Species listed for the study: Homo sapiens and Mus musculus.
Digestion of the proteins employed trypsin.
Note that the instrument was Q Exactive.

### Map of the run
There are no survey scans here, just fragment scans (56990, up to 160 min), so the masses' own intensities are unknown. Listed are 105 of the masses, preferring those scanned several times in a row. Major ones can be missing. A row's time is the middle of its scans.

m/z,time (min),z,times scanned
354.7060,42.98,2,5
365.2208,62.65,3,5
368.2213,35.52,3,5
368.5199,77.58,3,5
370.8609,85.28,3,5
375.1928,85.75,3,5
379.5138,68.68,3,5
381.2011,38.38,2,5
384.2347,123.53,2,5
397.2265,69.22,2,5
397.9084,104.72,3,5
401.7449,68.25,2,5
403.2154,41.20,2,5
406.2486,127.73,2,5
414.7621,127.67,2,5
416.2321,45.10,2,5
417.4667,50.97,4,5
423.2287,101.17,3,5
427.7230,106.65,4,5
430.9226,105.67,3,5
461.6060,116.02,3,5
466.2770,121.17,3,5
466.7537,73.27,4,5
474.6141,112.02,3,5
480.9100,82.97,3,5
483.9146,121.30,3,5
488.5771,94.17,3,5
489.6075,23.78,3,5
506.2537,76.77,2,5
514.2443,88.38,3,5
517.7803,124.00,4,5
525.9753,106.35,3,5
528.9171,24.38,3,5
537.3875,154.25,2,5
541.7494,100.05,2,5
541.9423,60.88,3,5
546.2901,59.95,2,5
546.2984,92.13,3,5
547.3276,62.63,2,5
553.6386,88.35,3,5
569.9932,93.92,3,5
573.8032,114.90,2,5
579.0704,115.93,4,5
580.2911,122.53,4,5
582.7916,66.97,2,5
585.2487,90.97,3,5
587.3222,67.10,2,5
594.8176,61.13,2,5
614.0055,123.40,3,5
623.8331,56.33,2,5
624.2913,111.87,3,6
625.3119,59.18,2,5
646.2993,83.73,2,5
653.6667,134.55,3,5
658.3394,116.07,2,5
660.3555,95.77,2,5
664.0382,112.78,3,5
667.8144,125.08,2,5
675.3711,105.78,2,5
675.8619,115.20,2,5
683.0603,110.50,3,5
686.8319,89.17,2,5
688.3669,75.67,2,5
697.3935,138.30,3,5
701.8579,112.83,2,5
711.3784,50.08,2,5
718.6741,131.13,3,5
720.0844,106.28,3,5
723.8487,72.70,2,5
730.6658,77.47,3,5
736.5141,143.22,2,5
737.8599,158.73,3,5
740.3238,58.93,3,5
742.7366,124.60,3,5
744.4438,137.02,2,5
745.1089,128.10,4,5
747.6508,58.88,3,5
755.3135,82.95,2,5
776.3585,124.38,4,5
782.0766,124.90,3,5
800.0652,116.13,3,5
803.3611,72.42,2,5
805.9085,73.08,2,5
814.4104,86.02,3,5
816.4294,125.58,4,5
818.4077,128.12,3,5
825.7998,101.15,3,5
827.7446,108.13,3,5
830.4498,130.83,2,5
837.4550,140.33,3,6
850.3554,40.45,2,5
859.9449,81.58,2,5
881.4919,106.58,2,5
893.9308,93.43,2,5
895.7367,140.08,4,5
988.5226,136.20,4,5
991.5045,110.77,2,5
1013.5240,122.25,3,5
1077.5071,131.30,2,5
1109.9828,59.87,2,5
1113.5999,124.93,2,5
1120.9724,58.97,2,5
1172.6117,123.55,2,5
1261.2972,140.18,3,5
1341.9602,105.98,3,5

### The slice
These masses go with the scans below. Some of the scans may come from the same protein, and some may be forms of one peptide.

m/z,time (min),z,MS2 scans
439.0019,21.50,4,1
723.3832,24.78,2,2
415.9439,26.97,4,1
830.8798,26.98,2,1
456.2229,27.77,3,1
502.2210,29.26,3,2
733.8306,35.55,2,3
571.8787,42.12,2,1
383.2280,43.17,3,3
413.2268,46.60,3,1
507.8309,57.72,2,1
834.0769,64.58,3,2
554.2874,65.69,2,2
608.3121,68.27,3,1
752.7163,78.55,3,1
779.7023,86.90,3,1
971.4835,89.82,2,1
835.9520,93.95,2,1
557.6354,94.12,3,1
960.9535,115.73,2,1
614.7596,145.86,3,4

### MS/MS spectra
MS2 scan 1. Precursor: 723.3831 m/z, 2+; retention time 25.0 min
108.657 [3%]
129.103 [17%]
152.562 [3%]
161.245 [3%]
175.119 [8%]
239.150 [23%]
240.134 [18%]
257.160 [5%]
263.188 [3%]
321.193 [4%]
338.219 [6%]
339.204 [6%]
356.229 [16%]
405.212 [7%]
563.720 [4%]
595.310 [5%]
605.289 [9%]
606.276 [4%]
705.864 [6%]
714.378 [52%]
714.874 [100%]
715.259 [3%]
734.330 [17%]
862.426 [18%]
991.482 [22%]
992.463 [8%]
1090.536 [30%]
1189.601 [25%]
Annotated peaks: y1 +R (175.12), y3 +TE (405.21), y5 +AE (605.29), y6 +E (734.33), y7 +K (862.43), y9 +VE (1090.54), y10 +V (1189.60), y10^2 (595.31), b2 +QK (257.16), b3 +V (356.23), b2-18 (239.15), b2-17 (240.13), b3-18 (338.22), b3-17 (339.20), precursor-18^2 (714.38), precursor-17^2 (714.87)
Likeliest peptide: QKVVEKEAETER
P(correct): 0.99

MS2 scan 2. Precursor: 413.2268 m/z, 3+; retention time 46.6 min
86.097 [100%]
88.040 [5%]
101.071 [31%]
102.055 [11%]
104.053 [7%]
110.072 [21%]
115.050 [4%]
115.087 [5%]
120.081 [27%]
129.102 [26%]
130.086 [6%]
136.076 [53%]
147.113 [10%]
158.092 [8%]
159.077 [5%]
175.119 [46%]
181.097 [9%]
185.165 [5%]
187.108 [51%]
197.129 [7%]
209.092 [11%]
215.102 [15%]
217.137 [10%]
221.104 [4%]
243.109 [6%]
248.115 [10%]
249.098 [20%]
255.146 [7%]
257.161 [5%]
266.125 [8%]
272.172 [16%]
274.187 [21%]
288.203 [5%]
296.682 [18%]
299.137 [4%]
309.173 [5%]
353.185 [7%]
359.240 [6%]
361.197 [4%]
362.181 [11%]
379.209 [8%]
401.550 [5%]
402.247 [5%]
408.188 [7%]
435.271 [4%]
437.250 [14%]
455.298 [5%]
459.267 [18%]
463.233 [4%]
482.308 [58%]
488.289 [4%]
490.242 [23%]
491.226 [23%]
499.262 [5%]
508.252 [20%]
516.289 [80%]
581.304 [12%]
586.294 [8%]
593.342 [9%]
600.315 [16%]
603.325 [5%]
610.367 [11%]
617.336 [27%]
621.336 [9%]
Annotated peaks: y1 +R (175.12), y2 +V (274.19), y3 +Q (402.25), y4 +G (459.27), y5 +G (516.29), y6 +T (617.34), y6^2 (309.17), b2 +QH (266.13), b3 +L (379.21), b4 +E (508.25), b5 +I (621.34), y1-17 (158.09), y2-17 (257.16), y5-17 (499.26), y6-17 (600.32), b2-18 (248.12), b2-17 (249.10), b3-18 (361.20), b3-17 (362.18), b4-18 (490.24), b4-17 (491.23), b5-18 (603.33), b6-17^2 (353.19), a1 (101.07), a5 (593.34), internal GG (115.05), internal TG (159.08), internal GGQ (243.11), immonium L/I (86.10), immonium E (102.06), immonium H (110.07)
Likeliest peptide: QHLEITGGQVR
P(correct): 0.99

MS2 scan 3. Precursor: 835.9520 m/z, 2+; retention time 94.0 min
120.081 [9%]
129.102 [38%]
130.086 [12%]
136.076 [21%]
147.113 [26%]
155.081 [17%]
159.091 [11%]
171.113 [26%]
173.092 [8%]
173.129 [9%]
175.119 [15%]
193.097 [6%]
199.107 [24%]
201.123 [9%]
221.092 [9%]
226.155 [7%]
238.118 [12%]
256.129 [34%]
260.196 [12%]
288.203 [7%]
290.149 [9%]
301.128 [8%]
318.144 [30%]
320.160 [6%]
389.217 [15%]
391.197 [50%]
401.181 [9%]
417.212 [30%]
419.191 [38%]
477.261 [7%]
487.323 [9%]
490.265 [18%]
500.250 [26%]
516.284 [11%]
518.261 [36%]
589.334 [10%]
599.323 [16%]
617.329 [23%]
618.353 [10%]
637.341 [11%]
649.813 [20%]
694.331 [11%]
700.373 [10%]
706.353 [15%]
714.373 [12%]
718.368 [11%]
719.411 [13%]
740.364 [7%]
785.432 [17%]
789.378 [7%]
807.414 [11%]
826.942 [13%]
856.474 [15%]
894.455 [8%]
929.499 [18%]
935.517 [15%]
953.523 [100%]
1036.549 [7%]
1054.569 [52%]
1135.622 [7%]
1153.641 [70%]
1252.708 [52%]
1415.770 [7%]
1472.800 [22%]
Annotated peaks: y1 +K (147.11), y2 +L (260.20), y4 +NL (487.32), y6 +TM (719.41), y7 +H (856.47), y8 +P (953.52), y8^2 (477.26), y9 +T (1054.57), y10 +V (1153.64), y11 +V (1252.71), y12 +Y (1415.77), y13 +G (1472.80), y14^2 +P (785.43), b2 +TP (199.11), b3 +G (256.13), b4 +Y (419.19), b5 +V (518.26), b6 +V (617.33), b12^2 (649.81), b13^2 +L (706.35), y1-18 (129.10), y1-17 (130.09), y8-18 (935.52), y9-18 (1036.55), y10-18 (1135.62), b3-18 (238.12), b4-18 (401.18), b5-18 (500.25), b6-18 (599.32), b7-18 (700.37), a2 (171.11), a4 (391.20), a5 (490.27), a6 (589.33), precursor-18^2 (826.94), internal PG (155.08), internal VT-28 (173.13), internal GY-28 (193.10), internal VT (201.12), internal GY (221.09), internal PGY (318.14), internal GYV (320.16), internal PGYV (417.21), internal PGYVV (516.28), internal PHTMNL (694.33), immonium Y (136.08)
Likeliest peptide: TPGYVVTPHTMNLLK
P(correct): 0.99

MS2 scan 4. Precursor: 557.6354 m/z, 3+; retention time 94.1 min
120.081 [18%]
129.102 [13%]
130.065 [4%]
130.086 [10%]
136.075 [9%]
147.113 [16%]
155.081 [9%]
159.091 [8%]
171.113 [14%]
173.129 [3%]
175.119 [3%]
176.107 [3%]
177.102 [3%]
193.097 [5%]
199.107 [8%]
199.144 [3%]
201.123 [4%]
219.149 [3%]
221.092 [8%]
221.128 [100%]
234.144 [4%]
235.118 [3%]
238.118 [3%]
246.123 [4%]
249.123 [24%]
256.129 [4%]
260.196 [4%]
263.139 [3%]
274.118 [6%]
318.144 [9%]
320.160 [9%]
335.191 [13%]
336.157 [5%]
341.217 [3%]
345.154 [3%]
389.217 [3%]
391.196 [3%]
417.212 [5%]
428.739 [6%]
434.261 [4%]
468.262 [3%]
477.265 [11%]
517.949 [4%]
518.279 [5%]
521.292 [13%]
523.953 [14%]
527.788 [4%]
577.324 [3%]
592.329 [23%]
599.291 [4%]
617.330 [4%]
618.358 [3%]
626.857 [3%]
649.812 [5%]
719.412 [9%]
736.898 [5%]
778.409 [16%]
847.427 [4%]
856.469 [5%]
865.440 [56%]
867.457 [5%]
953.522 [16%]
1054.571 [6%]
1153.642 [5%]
Same neutral mass as scan 3, at another charge and at about the same time. The peaks in common include that scan's y1, y2, y6, y7, y8, y8^2, y9 and y10.
Annotated peaks: y1 +K (147.11), y2 +L (260.20), y5 +MNL (618.36), y6 +T (719.41), y7 +H (856.47), y7^2 (428.74), y8 +P (953.52), y8^2 (477.27), y9 +T (1054.57), y9^2 (527.79), y10 +V (1153.64), y10^2 (577.32), y11^2 +V (626.86), y13^2 +GY (736.90), y14^3 +P (523.95), b2 +TP (199.11), b3 +G (256.13), b6 +YVV (617.33), b12^2 (649.81), y1-18 (129.10), y1-17 (130.09), y8-18^2 (468.26), b3-18 (238.12), a2 (171.11), internal PGY (318.14), internal GYV (320.16), internal NLL (341.22), internal PGYV (417.21), immonium Y (136.08)
Likeliest peptide: TPGYVVTPHTMNLLK
P(correct): 0.99
Apparently also in the isolation window: TFSWASVTSK (2+, m/z 557.28): y2 (234.14), b2 (249.12), y3 (335.19), b3 (336.16), y4 (434.26), y5 (521.29), y6 (592.33), y7 (778.41), y8 (865.44)

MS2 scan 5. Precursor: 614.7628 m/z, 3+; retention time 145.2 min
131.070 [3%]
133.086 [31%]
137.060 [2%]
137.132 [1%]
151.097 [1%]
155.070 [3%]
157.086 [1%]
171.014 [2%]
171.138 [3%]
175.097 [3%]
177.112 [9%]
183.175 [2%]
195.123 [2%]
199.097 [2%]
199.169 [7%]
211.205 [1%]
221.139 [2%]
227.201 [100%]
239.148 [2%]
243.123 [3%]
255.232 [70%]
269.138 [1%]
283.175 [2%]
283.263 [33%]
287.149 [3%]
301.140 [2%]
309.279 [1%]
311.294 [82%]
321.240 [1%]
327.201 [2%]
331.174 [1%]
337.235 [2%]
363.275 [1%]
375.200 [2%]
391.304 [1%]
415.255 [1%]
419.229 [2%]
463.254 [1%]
Annotated peaks: nothing assigned
Likeliest peptide: no confident match

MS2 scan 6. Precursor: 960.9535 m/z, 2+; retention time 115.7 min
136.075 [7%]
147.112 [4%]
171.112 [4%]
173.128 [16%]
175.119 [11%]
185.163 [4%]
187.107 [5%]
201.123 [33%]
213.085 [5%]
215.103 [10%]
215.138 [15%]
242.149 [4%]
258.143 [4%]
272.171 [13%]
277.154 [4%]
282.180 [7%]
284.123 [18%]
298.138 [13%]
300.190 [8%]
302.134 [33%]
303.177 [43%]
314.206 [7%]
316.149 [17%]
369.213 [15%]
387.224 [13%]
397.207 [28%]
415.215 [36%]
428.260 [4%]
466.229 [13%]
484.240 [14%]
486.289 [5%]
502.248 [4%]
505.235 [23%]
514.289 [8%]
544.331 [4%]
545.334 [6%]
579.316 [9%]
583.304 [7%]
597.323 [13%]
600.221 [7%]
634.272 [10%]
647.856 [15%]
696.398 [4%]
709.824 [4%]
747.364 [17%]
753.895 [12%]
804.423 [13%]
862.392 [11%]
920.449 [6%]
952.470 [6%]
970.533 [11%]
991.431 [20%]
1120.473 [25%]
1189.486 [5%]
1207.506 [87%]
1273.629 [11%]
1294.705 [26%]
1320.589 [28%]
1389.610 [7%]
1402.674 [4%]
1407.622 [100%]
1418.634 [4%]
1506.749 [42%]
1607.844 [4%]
Annotated peaks: y1 +R (175.12), y2 +Q (303.18), y4 +SD (505.24), y5 +E (634.27), y6 +L (747.36), y7 +D (862.39), y8 +E (991.43), y9 +E (1120.47), y10 +S (1207.51), y11 +L (1320.59), y12 +S (1407.62), b2 +VD (215.10), b3 +S (302.13), b4 +L (415.22), b5 +V (514.29), y10-18 (1189.49), y12-18 (1389.61), b3-18 (284.12), b4-18 (397.21), b6-18 (583.30), b7-18 (696.40), a2 (187.11), a4 (387.22), a5 (486.29), internal SLV-18 (282.18), internal DSL-18 (298.14), internal SLV (300.19), internal DSL (316.15)
Likeliest peptide: VDSLVSLSEEDLESDQR
P(correct): 0.99
Apparently also in the isolation window: TVITPDPNLSIDQVGVPR (2+, m/z 961.03): b2 (201.12), y2 (272.17), b3 (314.21), y4 (428.26), y9 (970.53), y12 (1294.71), y15 (1607.84)

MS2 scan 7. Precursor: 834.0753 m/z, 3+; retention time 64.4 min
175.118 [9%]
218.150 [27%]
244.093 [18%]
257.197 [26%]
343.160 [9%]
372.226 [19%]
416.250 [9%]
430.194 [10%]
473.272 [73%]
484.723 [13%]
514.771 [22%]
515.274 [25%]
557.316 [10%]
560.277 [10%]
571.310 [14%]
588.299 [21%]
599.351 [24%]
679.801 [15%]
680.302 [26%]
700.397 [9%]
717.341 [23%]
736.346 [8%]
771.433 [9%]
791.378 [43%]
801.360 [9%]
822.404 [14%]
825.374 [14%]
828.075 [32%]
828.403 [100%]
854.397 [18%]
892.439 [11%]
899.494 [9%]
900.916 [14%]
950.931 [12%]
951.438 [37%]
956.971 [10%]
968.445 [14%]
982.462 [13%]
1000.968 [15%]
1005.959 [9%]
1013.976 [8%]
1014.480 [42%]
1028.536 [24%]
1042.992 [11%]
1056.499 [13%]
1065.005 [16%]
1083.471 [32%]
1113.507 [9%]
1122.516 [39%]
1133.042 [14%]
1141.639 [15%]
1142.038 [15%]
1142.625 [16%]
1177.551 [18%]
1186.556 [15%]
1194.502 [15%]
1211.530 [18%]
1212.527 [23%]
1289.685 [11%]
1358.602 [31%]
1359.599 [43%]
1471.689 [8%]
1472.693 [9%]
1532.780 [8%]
Annotated peaks: y2 +AK (218.15), y4 +PT (416.25), y5 +G (473.27), y6 +D (588.30), y7 +E (717.34), y8 +H (854.40), y9 +N (968.45), y9^2 (484.72), y10 +D (1083.47), y11 +Q(+0.98) (1212.53), y12 +F (1359.60), y12^2 (680.30), y13 +I (1472.69), y14^2 +E (801.36), y16^2 +AQ (900.92), y17^2 +T (951.44), y18^2 +V (1000.97), y19^2 +Q (1065.01), y20^2 +D (1122.52), y21^2 +K (1186.56), y21^3 (791.38), b2 +KK (257.20), b3 +D (372.23), b5 +QV (599.35), b6 +T (700.40), b7 +A (771.43), b8 +Q (899.49), b9 +E (1028.54), b9^2 (514.77), b10 +I (1141.64), b10^2 (571.31), b13 +FQ(+0.98)D (1532.78), b15^2 +NH (892.44), b16^2 +E (956.97), b17^2 +D (1014.48), b18^2 +G (1042.99), b20^2 +PT (1142.04), b21^2 +A (1177.55), y11-18 (1194.50), y19-17^2 (1056.50), y20-18^2 (1113.51), b17-17^2 (1005.96), b20-18^2 (1133.04), precursor-18^3 (828.08), precursor-17^3 (828.40), internal DQ (244.09), internal DQV (343.16), internal TAQE (430.19), b9^2 13C (515.27)
Likeliest peptide: KKDQVTAQEIFQ(+0.98)DNHEDGPTAK
P(correct): 0.25
Other possibilities: KKDQVTAQEIFQDNHEDGPTAK with an M+1 precursor (0.15); KKDQVTAQ(+0.98)EIFQDNHEDGPTAK (0.05)

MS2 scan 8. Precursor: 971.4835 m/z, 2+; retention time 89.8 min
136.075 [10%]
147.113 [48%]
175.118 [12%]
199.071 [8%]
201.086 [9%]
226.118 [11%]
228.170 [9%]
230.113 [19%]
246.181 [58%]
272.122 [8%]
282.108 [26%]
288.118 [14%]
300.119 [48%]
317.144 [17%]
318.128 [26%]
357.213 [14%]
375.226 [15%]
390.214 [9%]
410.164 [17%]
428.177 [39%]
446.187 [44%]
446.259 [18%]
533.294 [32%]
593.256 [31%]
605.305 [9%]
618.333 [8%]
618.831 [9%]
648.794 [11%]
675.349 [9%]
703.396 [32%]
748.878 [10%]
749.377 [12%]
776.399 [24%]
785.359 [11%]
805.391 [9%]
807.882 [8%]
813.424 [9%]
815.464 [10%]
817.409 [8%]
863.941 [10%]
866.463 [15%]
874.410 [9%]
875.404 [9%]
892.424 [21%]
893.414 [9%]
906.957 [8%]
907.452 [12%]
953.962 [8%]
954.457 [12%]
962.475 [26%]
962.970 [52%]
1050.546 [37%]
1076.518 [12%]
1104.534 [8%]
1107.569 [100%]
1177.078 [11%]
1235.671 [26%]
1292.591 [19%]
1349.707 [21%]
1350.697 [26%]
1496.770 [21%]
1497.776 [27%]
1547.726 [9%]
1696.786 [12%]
Annotated peaks: y1 +K (147.11), y2 +V (246.18), y3 +E (375.23), y4 +A (446.26), y5 +S (533.29), y7 +GL (703.40), y8 +Y (866.46), y10 +PS (1050.55), y11 +G (1107.57), y12 +K (1235.67), y12^2 (618.33), y13 +N (1349.71), y13^2 (675.35), y14 +F (1496.77), y14^2 (748.88), y17^2 +STQ (906.96), b3 +(+42.01)-SST (318.13), b4 +Q (446.19), b5 +F (593.26), b8 +NKG (892.42), b12^2 (648.79), b16 (1696.79), y2-18 (228.17), y3-18 (357.21), b2-18 (199.07), b3-18 (300.12), b4-18 (428.18), b8-18 (874.41), precursor-18^2 (962.48), precursor-17^2 (962.97), internal AE (201.09), internal TQ (230.11), internal SAE (288.12), internal STQ (317.14), internal FNK (390.21), immonium Y (136.08), y12^2 13C (618.83), y14^2 13C (749.38), y17^2 13C (907.45), y14 13C (1497.78)
Likeliest peptide: (+42.01)-SSTQFNKGPSYGLSAEVK
P(correct): 0.99

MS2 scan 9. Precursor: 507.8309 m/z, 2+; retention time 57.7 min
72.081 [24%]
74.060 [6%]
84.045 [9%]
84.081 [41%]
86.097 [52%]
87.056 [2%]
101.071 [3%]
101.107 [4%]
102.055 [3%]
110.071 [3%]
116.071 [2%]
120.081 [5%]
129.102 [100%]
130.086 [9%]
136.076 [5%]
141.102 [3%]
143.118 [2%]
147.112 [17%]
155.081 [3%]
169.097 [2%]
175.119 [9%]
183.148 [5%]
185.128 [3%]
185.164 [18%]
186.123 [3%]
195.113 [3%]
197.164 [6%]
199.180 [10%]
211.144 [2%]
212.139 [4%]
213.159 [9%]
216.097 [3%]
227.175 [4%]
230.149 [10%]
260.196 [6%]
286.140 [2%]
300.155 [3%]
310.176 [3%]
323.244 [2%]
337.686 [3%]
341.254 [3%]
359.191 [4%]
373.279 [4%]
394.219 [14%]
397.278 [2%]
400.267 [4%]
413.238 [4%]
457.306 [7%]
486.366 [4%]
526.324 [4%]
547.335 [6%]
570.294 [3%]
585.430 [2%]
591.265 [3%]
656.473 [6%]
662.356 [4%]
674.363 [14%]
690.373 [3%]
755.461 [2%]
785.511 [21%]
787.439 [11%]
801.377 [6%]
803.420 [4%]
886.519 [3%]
Annotated peaks: y1 +K (147.11), y2 +L (260.20), y3 +L (373.28), y4 +L (486.37), y5 +V (585.43), y6 +A (656.47), y7 +E (785.51), y8^2 +K (457.31), b2 +TK (230.15), b3 +E (359.19), b7 (755.46), y1-18 (129.10), y1-17 (130.09), b2-18 (212.14), a1 (74.06), internal EAV (300.16), internal AVLL (397.28), internal EAVL (413.24), immonium V (72.08), immonium E-18 (84.05), immonium K-17 (84.08), immonium L/I (86.10), immonium K (101.11), immonium E (102.06)
Likeliest peptide: TKEAVLLLK
P(correct): 0.99

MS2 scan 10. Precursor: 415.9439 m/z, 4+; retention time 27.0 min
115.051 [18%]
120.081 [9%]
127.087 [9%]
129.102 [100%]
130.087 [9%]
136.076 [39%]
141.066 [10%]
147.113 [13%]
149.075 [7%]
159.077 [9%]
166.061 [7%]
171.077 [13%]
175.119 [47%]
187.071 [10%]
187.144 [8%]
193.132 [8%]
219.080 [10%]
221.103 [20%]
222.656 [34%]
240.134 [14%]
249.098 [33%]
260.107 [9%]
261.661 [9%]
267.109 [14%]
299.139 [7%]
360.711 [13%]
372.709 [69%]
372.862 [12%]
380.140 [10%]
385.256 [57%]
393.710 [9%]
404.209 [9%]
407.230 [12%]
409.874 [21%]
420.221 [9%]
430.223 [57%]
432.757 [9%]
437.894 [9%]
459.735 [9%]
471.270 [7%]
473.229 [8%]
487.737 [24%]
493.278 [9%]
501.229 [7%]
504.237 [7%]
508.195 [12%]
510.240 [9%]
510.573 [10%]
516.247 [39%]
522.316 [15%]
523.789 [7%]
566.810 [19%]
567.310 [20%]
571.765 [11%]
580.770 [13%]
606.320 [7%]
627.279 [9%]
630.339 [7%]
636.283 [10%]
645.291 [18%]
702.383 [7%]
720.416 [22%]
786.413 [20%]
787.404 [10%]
Annotated peaks: y1 +R (175.12), y3^2 +LR (222.66), y6^2 +GQD (372.71), y7^2 +D (430.22), y8^2 +D (487.74), y9^2 +G (516.25), y10^2 +E (580.77), y11^2 +E (645.29), y12^3 +K (473.23), b2 +GG (115.05), b5 +EKE (501.23), y10-18^2 (571.77), y11-18^2 (636.28)
Likeliest peptide: GGEKEEGDDGQDLRR
P(correct): 0.99

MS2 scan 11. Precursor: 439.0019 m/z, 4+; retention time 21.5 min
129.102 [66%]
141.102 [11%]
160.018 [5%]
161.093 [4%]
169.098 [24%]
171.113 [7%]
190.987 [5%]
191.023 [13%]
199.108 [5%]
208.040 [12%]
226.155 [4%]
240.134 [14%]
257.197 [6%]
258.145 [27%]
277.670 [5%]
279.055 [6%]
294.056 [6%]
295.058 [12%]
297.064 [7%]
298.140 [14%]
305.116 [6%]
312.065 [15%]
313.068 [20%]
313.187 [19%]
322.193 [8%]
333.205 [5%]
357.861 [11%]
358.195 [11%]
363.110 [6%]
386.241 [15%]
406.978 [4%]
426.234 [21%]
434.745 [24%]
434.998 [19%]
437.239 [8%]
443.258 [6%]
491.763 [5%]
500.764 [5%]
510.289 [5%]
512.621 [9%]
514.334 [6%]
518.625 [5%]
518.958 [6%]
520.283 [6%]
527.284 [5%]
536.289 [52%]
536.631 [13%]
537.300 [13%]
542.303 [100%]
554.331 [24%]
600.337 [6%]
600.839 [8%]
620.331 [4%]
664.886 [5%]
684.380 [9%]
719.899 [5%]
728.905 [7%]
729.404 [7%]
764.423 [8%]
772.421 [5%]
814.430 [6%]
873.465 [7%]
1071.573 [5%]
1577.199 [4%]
Annotated peaks: y2 +AA (161.09), y3 +P (258.15), y4 +K (386.24), y5 +K (514.33), y6^2 +E (322.19), y7 +E (772.42), y8 +T (873.47), y8^2 (437.24), y10 +PT (1071.57), y10^2 (536.29), y10^3 (357.86), y11^2 +K (600.34), y12^3 +K (443.26), y13^2 +E (728.91), y14^2 +A (764.42), y15^3 +P (542.30), y15^4 (406.98), b2 +KP (226.16), b4 +AE (426.23), b5 +K (554.33), b5^2 (277.67), b11^2 (620.33), b12^2 +K (684.38), y3-18 (240.13), y6-18^2 (313.19), y10-18^2 (527.28), y13-18^2 (719.90), b5-17 (537.30), b6-17^2 (333.21), precursor-17^4 (434.75), internal PA-28 (141.10), internal PA (169.10), internal PT-28 (171.11), internal PT (199.11), internal KK (257.20), internal PAE (298.14), y10^3 13C (358.20), precursor-17^4 13C (435.00), y11^2 13C (600.84), y13^2 13C (729.40)
Likeliest peptide: KPAEKKPTTEEKKPAA
P(correct): 0.99

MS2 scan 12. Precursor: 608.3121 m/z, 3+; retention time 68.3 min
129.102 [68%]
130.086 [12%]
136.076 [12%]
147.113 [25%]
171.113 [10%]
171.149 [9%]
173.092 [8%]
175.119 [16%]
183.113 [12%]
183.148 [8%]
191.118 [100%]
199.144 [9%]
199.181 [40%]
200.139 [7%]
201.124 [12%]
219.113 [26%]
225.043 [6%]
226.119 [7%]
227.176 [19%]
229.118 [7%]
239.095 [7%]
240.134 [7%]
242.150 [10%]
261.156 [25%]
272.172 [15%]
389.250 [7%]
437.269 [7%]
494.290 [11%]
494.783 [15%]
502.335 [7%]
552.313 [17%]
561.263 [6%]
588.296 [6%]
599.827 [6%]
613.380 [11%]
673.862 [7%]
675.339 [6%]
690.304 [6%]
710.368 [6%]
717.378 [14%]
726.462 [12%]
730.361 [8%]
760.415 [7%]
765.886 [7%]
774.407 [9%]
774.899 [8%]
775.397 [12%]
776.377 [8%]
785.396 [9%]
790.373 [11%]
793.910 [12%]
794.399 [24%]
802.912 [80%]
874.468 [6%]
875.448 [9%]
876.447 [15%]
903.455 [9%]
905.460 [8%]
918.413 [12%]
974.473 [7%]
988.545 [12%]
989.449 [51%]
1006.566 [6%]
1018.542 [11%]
Annotated peaks: y1 +K (147.11), y2 +N (261.16), y3 +K (389.25), y4 +L (502.34), y6 +EE (760.42), y7 +D (875.45), y11^2 (673.86), y12^2 +S (717.38), y14^2 +GN (802.91), y15^2 +F (876.45), b2 +AF (219.11), y1-18 (129.10), y1-17 (130.09), y13-17^2 (765.89), y14-18^2 (793.91), y14-17^2 (794.40), a2 (191.12), internal LD-28 (201.12), internal LD (229.12)
Likeliest peptide: AFGNSTEKLDEELKNK
P(correct): 0.99

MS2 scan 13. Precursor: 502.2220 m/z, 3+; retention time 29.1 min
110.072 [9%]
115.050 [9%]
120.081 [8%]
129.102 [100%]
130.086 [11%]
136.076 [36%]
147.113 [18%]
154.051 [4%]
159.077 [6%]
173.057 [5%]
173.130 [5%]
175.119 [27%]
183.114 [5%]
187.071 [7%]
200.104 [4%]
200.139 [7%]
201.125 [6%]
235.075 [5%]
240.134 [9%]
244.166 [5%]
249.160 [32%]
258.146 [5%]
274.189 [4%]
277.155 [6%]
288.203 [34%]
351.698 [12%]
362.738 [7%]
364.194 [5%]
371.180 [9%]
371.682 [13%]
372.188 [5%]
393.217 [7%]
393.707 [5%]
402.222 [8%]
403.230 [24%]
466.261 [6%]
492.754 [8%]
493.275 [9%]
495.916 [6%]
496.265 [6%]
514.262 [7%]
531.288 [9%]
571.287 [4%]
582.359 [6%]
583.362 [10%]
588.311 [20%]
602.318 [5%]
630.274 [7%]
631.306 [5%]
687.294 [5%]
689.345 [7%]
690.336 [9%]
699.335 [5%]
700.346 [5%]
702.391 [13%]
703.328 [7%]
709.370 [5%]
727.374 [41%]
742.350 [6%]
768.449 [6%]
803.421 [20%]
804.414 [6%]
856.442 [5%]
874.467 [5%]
Annotated peaks: y1 +R (175.12), y2 +L (288.20), y3 +D (403.23), y4 +Q (531.29), y5 +G (588.31), b2 +GG (115.05), b4 +EK (372.19), b6 +EE (630.27), b7 +G (687.29), y4-17 (514.26), y5-17 (571.29)
Likeliest peptide: GGEKEEGDDGQDLR
P(correct): 0.99

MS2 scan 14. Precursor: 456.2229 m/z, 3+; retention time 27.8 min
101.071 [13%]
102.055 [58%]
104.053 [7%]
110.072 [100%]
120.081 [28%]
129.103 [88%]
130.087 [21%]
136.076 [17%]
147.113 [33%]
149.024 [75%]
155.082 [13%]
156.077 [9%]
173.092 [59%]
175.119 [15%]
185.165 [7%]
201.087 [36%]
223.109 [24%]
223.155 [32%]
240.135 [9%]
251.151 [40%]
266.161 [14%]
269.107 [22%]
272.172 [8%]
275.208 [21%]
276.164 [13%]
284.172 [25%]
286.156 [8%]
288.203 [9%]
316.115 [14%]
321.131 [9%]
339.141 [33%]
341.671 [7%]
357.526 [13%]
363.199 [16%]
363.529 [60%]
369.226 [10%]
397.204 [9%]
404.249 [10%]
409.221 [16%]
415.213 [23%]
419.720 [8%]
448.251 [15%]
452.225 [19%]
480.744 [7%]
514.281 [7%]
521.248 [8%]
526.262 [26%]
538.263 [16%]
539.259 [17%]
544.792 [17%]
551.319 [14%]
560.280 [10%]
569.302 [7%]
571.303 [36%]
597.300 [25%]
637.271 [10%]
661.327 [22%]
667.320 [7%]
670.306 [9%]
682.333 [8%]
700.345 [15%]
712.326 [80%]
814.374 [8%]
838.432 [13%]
Annotated peaks: y1 +K (147.11), y2 +H (284.17), y3 +M (415.21), y4 +V (514.28), y5 +G (571.30), y5^2 (286.16), y6 +E (700.35), b3 +SNH (339.14), b4 +I (452.23), b5 +S (539.26), b6 +Q (667.32), y1-18 (129.10), y1-17 (130.09), y2-18 (266.16), y3-18 (397.20), y6-18 (682.33), y6-18^2 (341.67), b3-18 (321.13), b5-18 (521.25), immonium Q (101.07), immonium E (102.06), immonium M (104.05), immonium H (110.07)
Likeliest peptide: SNHISQEGVMHK
P(correct): 0.99

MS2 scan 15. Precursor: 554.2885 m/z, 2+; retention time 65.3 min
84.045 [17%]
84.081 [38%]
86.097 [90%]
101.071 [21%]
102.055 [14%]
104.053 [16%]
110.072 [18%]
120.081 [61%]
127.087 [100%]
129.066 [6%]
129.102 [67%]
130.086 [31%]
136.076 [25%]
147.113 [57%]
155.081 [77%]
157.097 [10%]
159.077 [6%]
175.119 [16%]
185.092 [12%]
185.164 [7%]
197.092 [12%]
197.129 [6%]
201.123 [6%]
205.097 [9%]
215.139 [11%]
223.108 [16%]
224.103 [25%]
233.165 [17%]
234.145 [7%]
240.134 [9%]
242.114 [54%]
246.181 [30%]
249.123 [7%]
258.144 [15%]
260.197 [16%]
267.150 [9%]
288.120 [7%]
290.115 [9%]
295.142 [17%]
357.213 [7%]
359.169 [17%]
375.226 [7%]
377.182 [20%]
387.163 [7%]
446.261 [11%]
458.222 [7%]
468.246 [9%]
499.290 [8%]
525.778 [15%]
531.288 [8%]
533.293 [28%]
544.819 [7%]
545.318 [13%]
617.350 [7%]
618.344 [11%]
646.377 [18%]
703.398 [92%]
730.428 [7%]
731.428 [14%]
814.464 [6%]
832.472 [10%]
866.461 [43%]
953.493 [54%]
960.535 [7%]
Compared with scan 8, the neutral mass is about 834.39 Da lighter. Shared peaks include scan 8's y1, y2, y3, y4, y5, y7 and y8.
Annotated peaks: y1 +K (147.11), y2 +V (246.18), y3 +E (375.23), y4 +A (446.26), y5 +S (533.29), y5^2 (267.15), y6 +L (646.38), y7 +G (703.40), y8 +Y (866.46), y9 +S (953.49), y10^2 +P (525.78), b2 +GP (155.08), b3 +S (242.11), y1-18 (129.10), y1-17 (130.09), y3-18 (357.21), y5-18^2 (258.14), y9-18^2 (468.25), b3-18 (224.10), b4-18 (387.16), a2 (127.09), internal PS-28 (157.10), internal SA (159.08), internal PS (185.09), internal LS (201.12), internal SAE (288.12), immonium E-18 (84.05), immonium K-17 (84.08), immonium L/I (86.10), immonium E (102.06), immonium Y (136.08)
Likeliest peptide: GPSYGLSAEVK
P(correct): 0.99

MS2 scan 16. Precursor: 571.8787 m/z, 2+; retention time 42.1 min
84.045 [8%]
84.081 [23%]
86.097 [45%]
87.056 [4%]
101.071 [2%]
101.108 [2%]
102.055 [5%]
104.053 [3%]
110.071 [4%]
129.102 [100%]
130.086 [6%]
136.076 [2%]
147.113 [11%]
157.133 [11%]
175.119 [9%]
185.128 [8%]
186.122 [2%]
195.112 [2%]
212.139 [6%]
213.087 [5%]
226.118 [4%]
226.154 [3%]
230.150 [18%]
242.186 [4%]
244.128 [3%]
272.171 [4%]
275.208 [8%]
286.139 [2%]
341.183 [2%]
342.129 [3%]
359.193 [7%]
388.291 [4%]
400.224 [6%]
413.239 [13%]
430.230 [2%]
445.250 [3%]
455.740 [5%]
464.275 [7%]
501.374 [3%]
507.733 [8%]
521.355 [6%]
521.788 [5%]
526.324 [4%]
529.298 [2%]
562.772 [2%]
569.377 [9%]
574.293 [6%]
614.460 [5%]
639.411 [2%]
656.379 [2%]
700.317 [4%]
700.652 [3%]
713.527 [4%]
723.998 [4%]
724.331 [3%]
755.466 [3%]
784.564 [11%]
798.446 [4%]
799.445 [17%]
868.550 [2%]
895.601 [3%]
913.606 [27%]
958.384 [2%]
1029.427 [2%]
Against scan 9, this peptide measures about 128.10 Da heavier. Shared peaks include that scan's b2, b3, b7 and y1. Moved by the same mass: scan 9's y2 to 388.29 (y3 here), y3 to 501.37 (y4 here), y4 to 614.46 (y5 here), y5 to 713.53 (y6 here), y6 to 784.56 (y7 here).
Annotated peaks: y1 +K (147.11), y2 +K (275.21), y3 +L (388.29), y4 +L (501.37), y5 +L (614.46), y6 +V (713.53), y7 +A (784.56), y8 +E (913.61), y9^2 +K (521.36), b2 +TK (230.15), b3 +E (359.19), b4 +A (430.23), b5 +V (529.30), b7 +LL (755.47), b8 +L (868.55), y1-18 (129.10), y1-17 (130.09), y8-18 (895.60), b2-18 (212.14), b3-18 (341.18), internal EAVL (413.24), immonium E-18 (84.05), immonium K-17 (84.08), immonium L/I (86.10), immonium K (101.11), immonium E (102.06)
Likeliest peptide: TKEAVLLLKK
P(correct): 0.99

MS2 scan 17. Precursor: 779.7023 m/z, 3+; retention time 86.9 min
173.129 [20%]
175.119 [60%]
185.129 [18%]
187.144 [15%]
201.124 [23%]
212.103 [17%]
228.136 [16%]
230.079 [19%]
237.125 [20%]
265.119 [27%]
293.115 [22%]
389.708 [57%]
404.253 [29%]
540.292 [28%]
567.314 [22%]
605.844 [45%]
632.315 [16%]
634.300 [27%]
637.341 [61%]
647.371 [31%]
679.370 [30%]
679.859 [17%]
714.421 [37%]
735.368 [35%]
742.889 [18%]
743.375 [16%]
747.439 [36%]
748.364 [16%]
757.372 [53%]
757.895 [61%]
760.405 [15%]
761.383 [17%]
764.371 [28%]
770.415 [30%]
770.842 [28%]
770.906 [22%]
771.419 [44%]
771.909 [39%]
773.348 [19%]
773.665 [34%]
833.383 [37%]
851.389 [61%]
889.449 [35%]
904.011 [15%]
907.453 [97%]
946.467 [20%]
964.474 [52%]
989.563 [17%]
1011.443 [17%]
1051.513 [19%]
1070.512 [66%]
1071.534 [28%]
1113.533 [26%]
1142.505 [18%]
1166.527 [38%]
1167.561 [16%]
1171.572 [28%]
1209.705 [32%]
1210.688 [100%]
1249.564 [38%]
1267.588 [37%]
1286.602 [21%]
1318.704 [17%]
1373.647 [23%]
Annotated peaks: y4 (404.25), y5 +Y (567.31), y7^2 +PN (389.71), y8 +E (907.45), y9 +Y (1070.51), y10 +T (1171.57), y11 +D (1286.60), y12 +S (1373.65), b7 (764.37), b8 +S (851.39), b9 +L (964.47), b10 +S (1051.51), b11 +D (1166.53), b12 +T (1267.59), b12^2 (634.30), y7-18 (760.41), y7-17 (761.38), y8-18 (889.45), b8-18 (833.38), b9-18 (946.47), b12-18 (1249.56)
Likeliest peptide: KSWTSSSSLSDTYEPNYGTVK
P(correct): 0.99

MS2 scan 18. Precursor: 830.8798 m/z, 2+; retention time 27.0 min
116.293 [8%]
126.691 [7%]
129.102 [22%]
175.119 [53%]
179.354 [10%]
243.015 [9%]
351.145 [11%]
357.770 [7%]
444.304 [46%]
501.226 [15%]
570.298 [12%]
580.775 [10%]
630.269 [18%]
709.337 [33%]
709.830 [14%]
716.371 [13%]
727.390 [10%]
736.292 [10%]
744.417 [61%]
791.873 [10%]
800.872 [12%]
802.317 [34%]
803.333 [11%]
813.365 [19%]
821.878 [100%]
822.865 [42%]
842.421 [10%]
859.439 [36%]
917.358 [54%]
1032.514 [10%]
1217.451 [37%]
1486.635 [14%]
Same neutral mass as scan 10, in a different charge state and at about the same time. Shared peaks include scan 10's b5, y1 and y10^2.
Annotated peaks: y1 +R (175.12), y3 +LR (444.30), y6 +GQD (744.42), y7 +D (859.44), y10^2 +EGD (580.78), y12^2 +KE (709.34), b5 (501.23), b6 +E (630.27), b8 +GD (802.32), b9 +D (917.36), b12 +GQD (1217.45), b14 +LR (1486.64), y6-17 (727.39), y7-17 (842.42), precursor-18^2 (821.88)
Likeliest peptide: GGEKEEGDDGQDLRR
P(correct): 0.99

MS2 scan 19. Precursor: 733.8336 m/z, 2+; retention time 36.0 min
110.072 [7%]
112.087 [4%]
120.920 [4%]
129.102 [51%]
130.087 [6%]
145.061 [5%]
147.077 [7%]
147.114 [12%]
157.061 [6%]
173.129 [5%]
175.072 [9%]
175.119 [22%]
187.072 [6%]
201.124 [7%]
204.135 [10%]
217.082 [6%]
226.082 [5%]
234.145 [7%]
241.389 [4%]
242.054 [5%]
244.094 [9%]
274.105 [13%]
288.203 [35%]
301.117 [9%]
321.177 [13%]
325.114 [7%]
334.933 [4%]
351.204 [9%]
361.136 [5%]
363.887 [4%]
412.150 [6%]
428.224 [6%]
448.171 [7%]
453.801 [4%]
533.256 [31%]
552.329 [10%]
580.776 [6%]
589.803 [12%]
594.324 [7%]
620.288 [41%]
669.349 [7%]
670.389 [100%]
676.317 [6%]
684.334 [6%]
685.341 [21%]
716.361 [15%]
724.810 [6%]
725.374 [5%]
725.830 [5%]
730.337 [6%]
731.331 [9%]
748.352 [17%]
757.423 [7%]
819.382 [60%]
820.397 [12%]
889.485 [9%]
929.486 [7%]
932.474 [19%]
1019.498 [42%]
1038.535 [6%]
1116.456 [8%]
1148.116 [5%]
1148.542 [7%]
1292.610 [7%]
Annotated peaks: y1 +K (147.11), y2 +S (234.15), y3 +S (321.18), y5 +PD (533.26), y6 +S (620.29), y7 +Q (748.35), y8 +A (819.38), y9 +L (932.47), y10 +S (1019.50), y11 +E (1148.54), y13 +SG (1292.61), b2 +SS (175.07), b5 +SGE (448.17), y1-18 (129.10), y1-17 (130.09), y7-18 (730.34), y7-17 (731.33), b2-18 (157.06), b3-18 (244.09), b4-18 (301.12), a2 (147.08), internal SGE (274.11), internal SSGE (361.14)
Likeliest peptide: SSSGESLAQSPDSSK
P(correct): 0.99

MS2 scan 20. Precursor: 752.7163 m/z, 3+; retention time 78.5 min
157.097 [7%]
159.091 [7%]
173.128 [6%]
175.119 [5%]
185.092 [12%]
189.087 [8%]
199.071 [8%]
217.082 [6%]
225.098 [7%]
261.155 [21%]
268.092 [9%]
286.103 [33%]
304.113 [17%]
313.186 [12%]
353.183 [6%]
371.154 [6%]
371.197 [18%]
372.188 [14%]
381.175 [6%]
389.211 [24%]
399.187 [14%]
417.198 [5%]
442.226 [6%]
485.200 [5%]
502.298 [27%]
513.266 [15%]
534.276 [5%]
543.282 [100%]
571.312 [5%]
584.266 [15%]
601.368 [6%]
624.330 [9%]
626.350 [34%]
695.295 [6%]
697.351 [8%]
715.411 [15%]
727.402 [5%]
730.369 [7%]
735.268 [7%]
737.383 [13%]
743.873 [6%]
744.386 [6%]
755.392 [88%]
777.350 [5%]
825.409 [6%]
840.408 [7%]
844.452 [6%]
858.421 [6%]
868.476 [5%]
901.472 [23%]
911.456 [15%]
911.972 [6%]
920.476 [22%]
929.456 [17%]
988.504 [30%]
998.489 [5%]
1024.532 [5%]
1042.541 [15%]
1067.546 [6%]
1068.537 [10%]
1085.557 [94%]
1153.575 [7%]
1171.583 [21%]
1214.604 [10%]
Annotated peaks: y2 +NK (261.16), y3 +Q (389.21), y4 +I (502.30), y5 +V (601.37), y6 +N (715.41), y7 +E (844.45), y8 +G (901.47), y9 +S (988.50), y10 +P (1085.56), y10^2 (543.28), y11 +E (1214.60), y17^2 (920.48), b2 +ES (217.08), b3 +S (304.11), b4 +L (417.20), b8 (858.42), b9 +A (929.46), b10 +L (1042.54), b11 +E (1171.58), b19^2 (998.49), y3-17 (372.19), y10-18 (1067.55), y10-17 (1068.54), y10-18^2 (534.28), b2-18 (199.07), b3-18 (286.10), b4-18 (399.19), b8-18 (840.41), b10-18 (1024.53), b10-17^2 (513.27), b11-18 (1153.58), a2 (189.09), internal PS-28 (157.10), internal PS (185.09), internal PSK (313.19), internal EPSG (371.15), internal PSKE (442.23), internal PSGEN (485.20), internal PSGENV (584.27), internal PSKEAL (626.35)
Likeliest peptide: ESSLPSKEALEPSGENVIQNK
P(correct): 0.99

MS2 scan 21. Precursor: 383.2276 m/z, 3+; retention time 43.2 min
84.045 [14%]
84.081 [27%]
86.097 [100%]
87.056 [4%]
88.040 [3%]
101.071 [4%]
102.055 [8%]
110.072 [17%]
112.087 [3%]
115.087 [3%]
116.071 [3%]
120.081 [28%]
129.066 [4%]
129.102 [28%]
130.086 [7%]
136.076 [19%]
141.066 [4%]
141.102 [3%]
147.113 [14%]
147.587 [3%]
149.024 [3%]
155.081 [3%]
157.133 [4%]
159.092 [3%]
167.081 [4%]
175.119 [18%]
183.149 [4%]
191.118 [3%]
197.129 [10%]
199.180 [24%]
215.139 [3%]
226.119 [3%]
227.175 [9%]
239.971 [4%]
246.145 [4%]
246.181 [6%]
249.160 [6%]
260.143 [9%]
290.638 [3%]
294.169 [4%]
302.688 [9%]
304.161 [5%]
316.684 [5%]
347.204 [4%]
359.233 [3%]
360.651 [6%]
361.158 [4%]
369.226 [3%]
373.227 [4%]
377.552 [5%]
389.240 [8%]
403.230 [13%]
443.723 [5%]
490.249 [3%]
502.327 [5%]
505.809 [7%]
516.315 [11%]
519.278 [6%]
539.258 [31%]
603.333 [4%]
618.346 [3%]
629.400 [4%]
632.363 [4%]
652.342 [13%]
Annotated peaks: y1 +R (175.12), y2 +E (304.16), y3 +V (403.23), y4 +L (516.32), y5 +L (629.40), y8^2 +RPQ (505.81), b2 +HR (294.17), b2^2 (147.59), b4 +PQ (519.28), b4^2 (260.14), b5 +L (632.36), b5^2 (316.68), b6^2 +L (373.23), precursor-17^3 (377.55), immonium E-18 (84.05), immonium L/I (86.10), immonium Q (101.07), immonium E (102.06), immonium H (110.07), immonium R-17 (112.09)
Likeliest peptide: HRPQLLVER
P(correct): 0.99

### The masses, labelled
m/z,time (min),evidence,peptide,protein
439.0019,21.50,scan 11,KPAEKKPTTEEKKPAA,RPL4
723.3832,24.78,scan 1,QKVVEKEAETER,ERLIN1 (or a close relative)
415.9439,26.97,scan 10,GGEKEEGDDGQDLRR,AKAP13
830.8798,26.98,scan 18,GGEKEEGDDGQDLRR,AKAP13
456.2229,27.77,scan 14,SNHISQEGVMHK,USP16
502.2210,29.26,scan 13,GGEKEEGDDGQDLR,AKAP13
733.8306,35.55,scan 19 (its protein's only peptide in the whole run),SSSGESLAQSPDSSK,CCSER2 (rests on one peptide)
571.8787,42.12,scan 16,TKEAVLLLKK,RPL4
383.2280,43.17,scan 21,HRPQLLVER,QARS1
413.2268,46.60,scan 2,QHLEITGGQVR,QARS1
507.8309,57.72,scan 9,TKEAVLLLK,RPL4
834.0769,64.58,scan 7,KKDQVTAQEIFQ(+0.98)DNHEDGPTAK (only a guess),"XRCC5, if the peptide is right"
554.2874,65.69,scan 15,GPSYGLSAEVK,CNN2 (or a close relative)
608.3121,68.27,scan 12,AFGNSTEKLDEELKNK,USP16
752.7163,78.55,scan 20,ESSLPSKEALEPSGENVIQNK,ERLIN1
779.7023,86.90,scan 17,KSWTSSSSLSDTYEPNYGTVK,RAPGEF6
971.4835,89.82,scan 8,(+42.01)-SSTQFNKGPSYGLSAEVK,CNN2
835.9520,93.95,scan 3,TPGYVVTPHTMNLLK,QARS1
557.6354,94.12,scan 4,TPGYVVTPHTMNLLK,QARS1
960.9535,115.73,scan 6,VDSLVSLSEEDLESDQR,AKAP13
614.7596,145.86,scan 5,not assigned,-

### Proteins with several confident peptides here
- Scans 1 and 20: 2 peptides of Erlin-1 (ERLIN1, O75477). These scans cover residues 202-213 and 324-344 of its 348 residues. 1 of the peptides could also come from a close relative.
- Scans 2, 3, 4 and 21: 3 peptides of Glutamine--tRNA ligase (QARS1, P47897). These scans cover residues 133-141 and 240-265 of its 775 residues.
- Scans 6, 10, 13 and 18: 3 peptides of A-kinase anchor protein 13 (AKAP13, Q12802). These scans cover residues 1640-1656 and 2481-2495 of its 2813 residues.
- Scans 8 and 15: 2 peptides of Calponin-2 (CNN2, Q99439). These scans cover residues 2-19 of its 309 residues. 1 of the peptides could also come from a close relative.
- Scans 9, 11 and 16: 3 peptides of Large ribosomal subunit protein uL4 (RPL4, P36578). These scans cover residues 164-173 and 412-427 of its 427 residues.
- Scans 12 and 14: 2 peptides of Ubiquitin carboxyl-terminal hydrolase 16 (USP16, Q9Y5T5). These scans cover residues 326-341 and 495-506 of its 823 residues.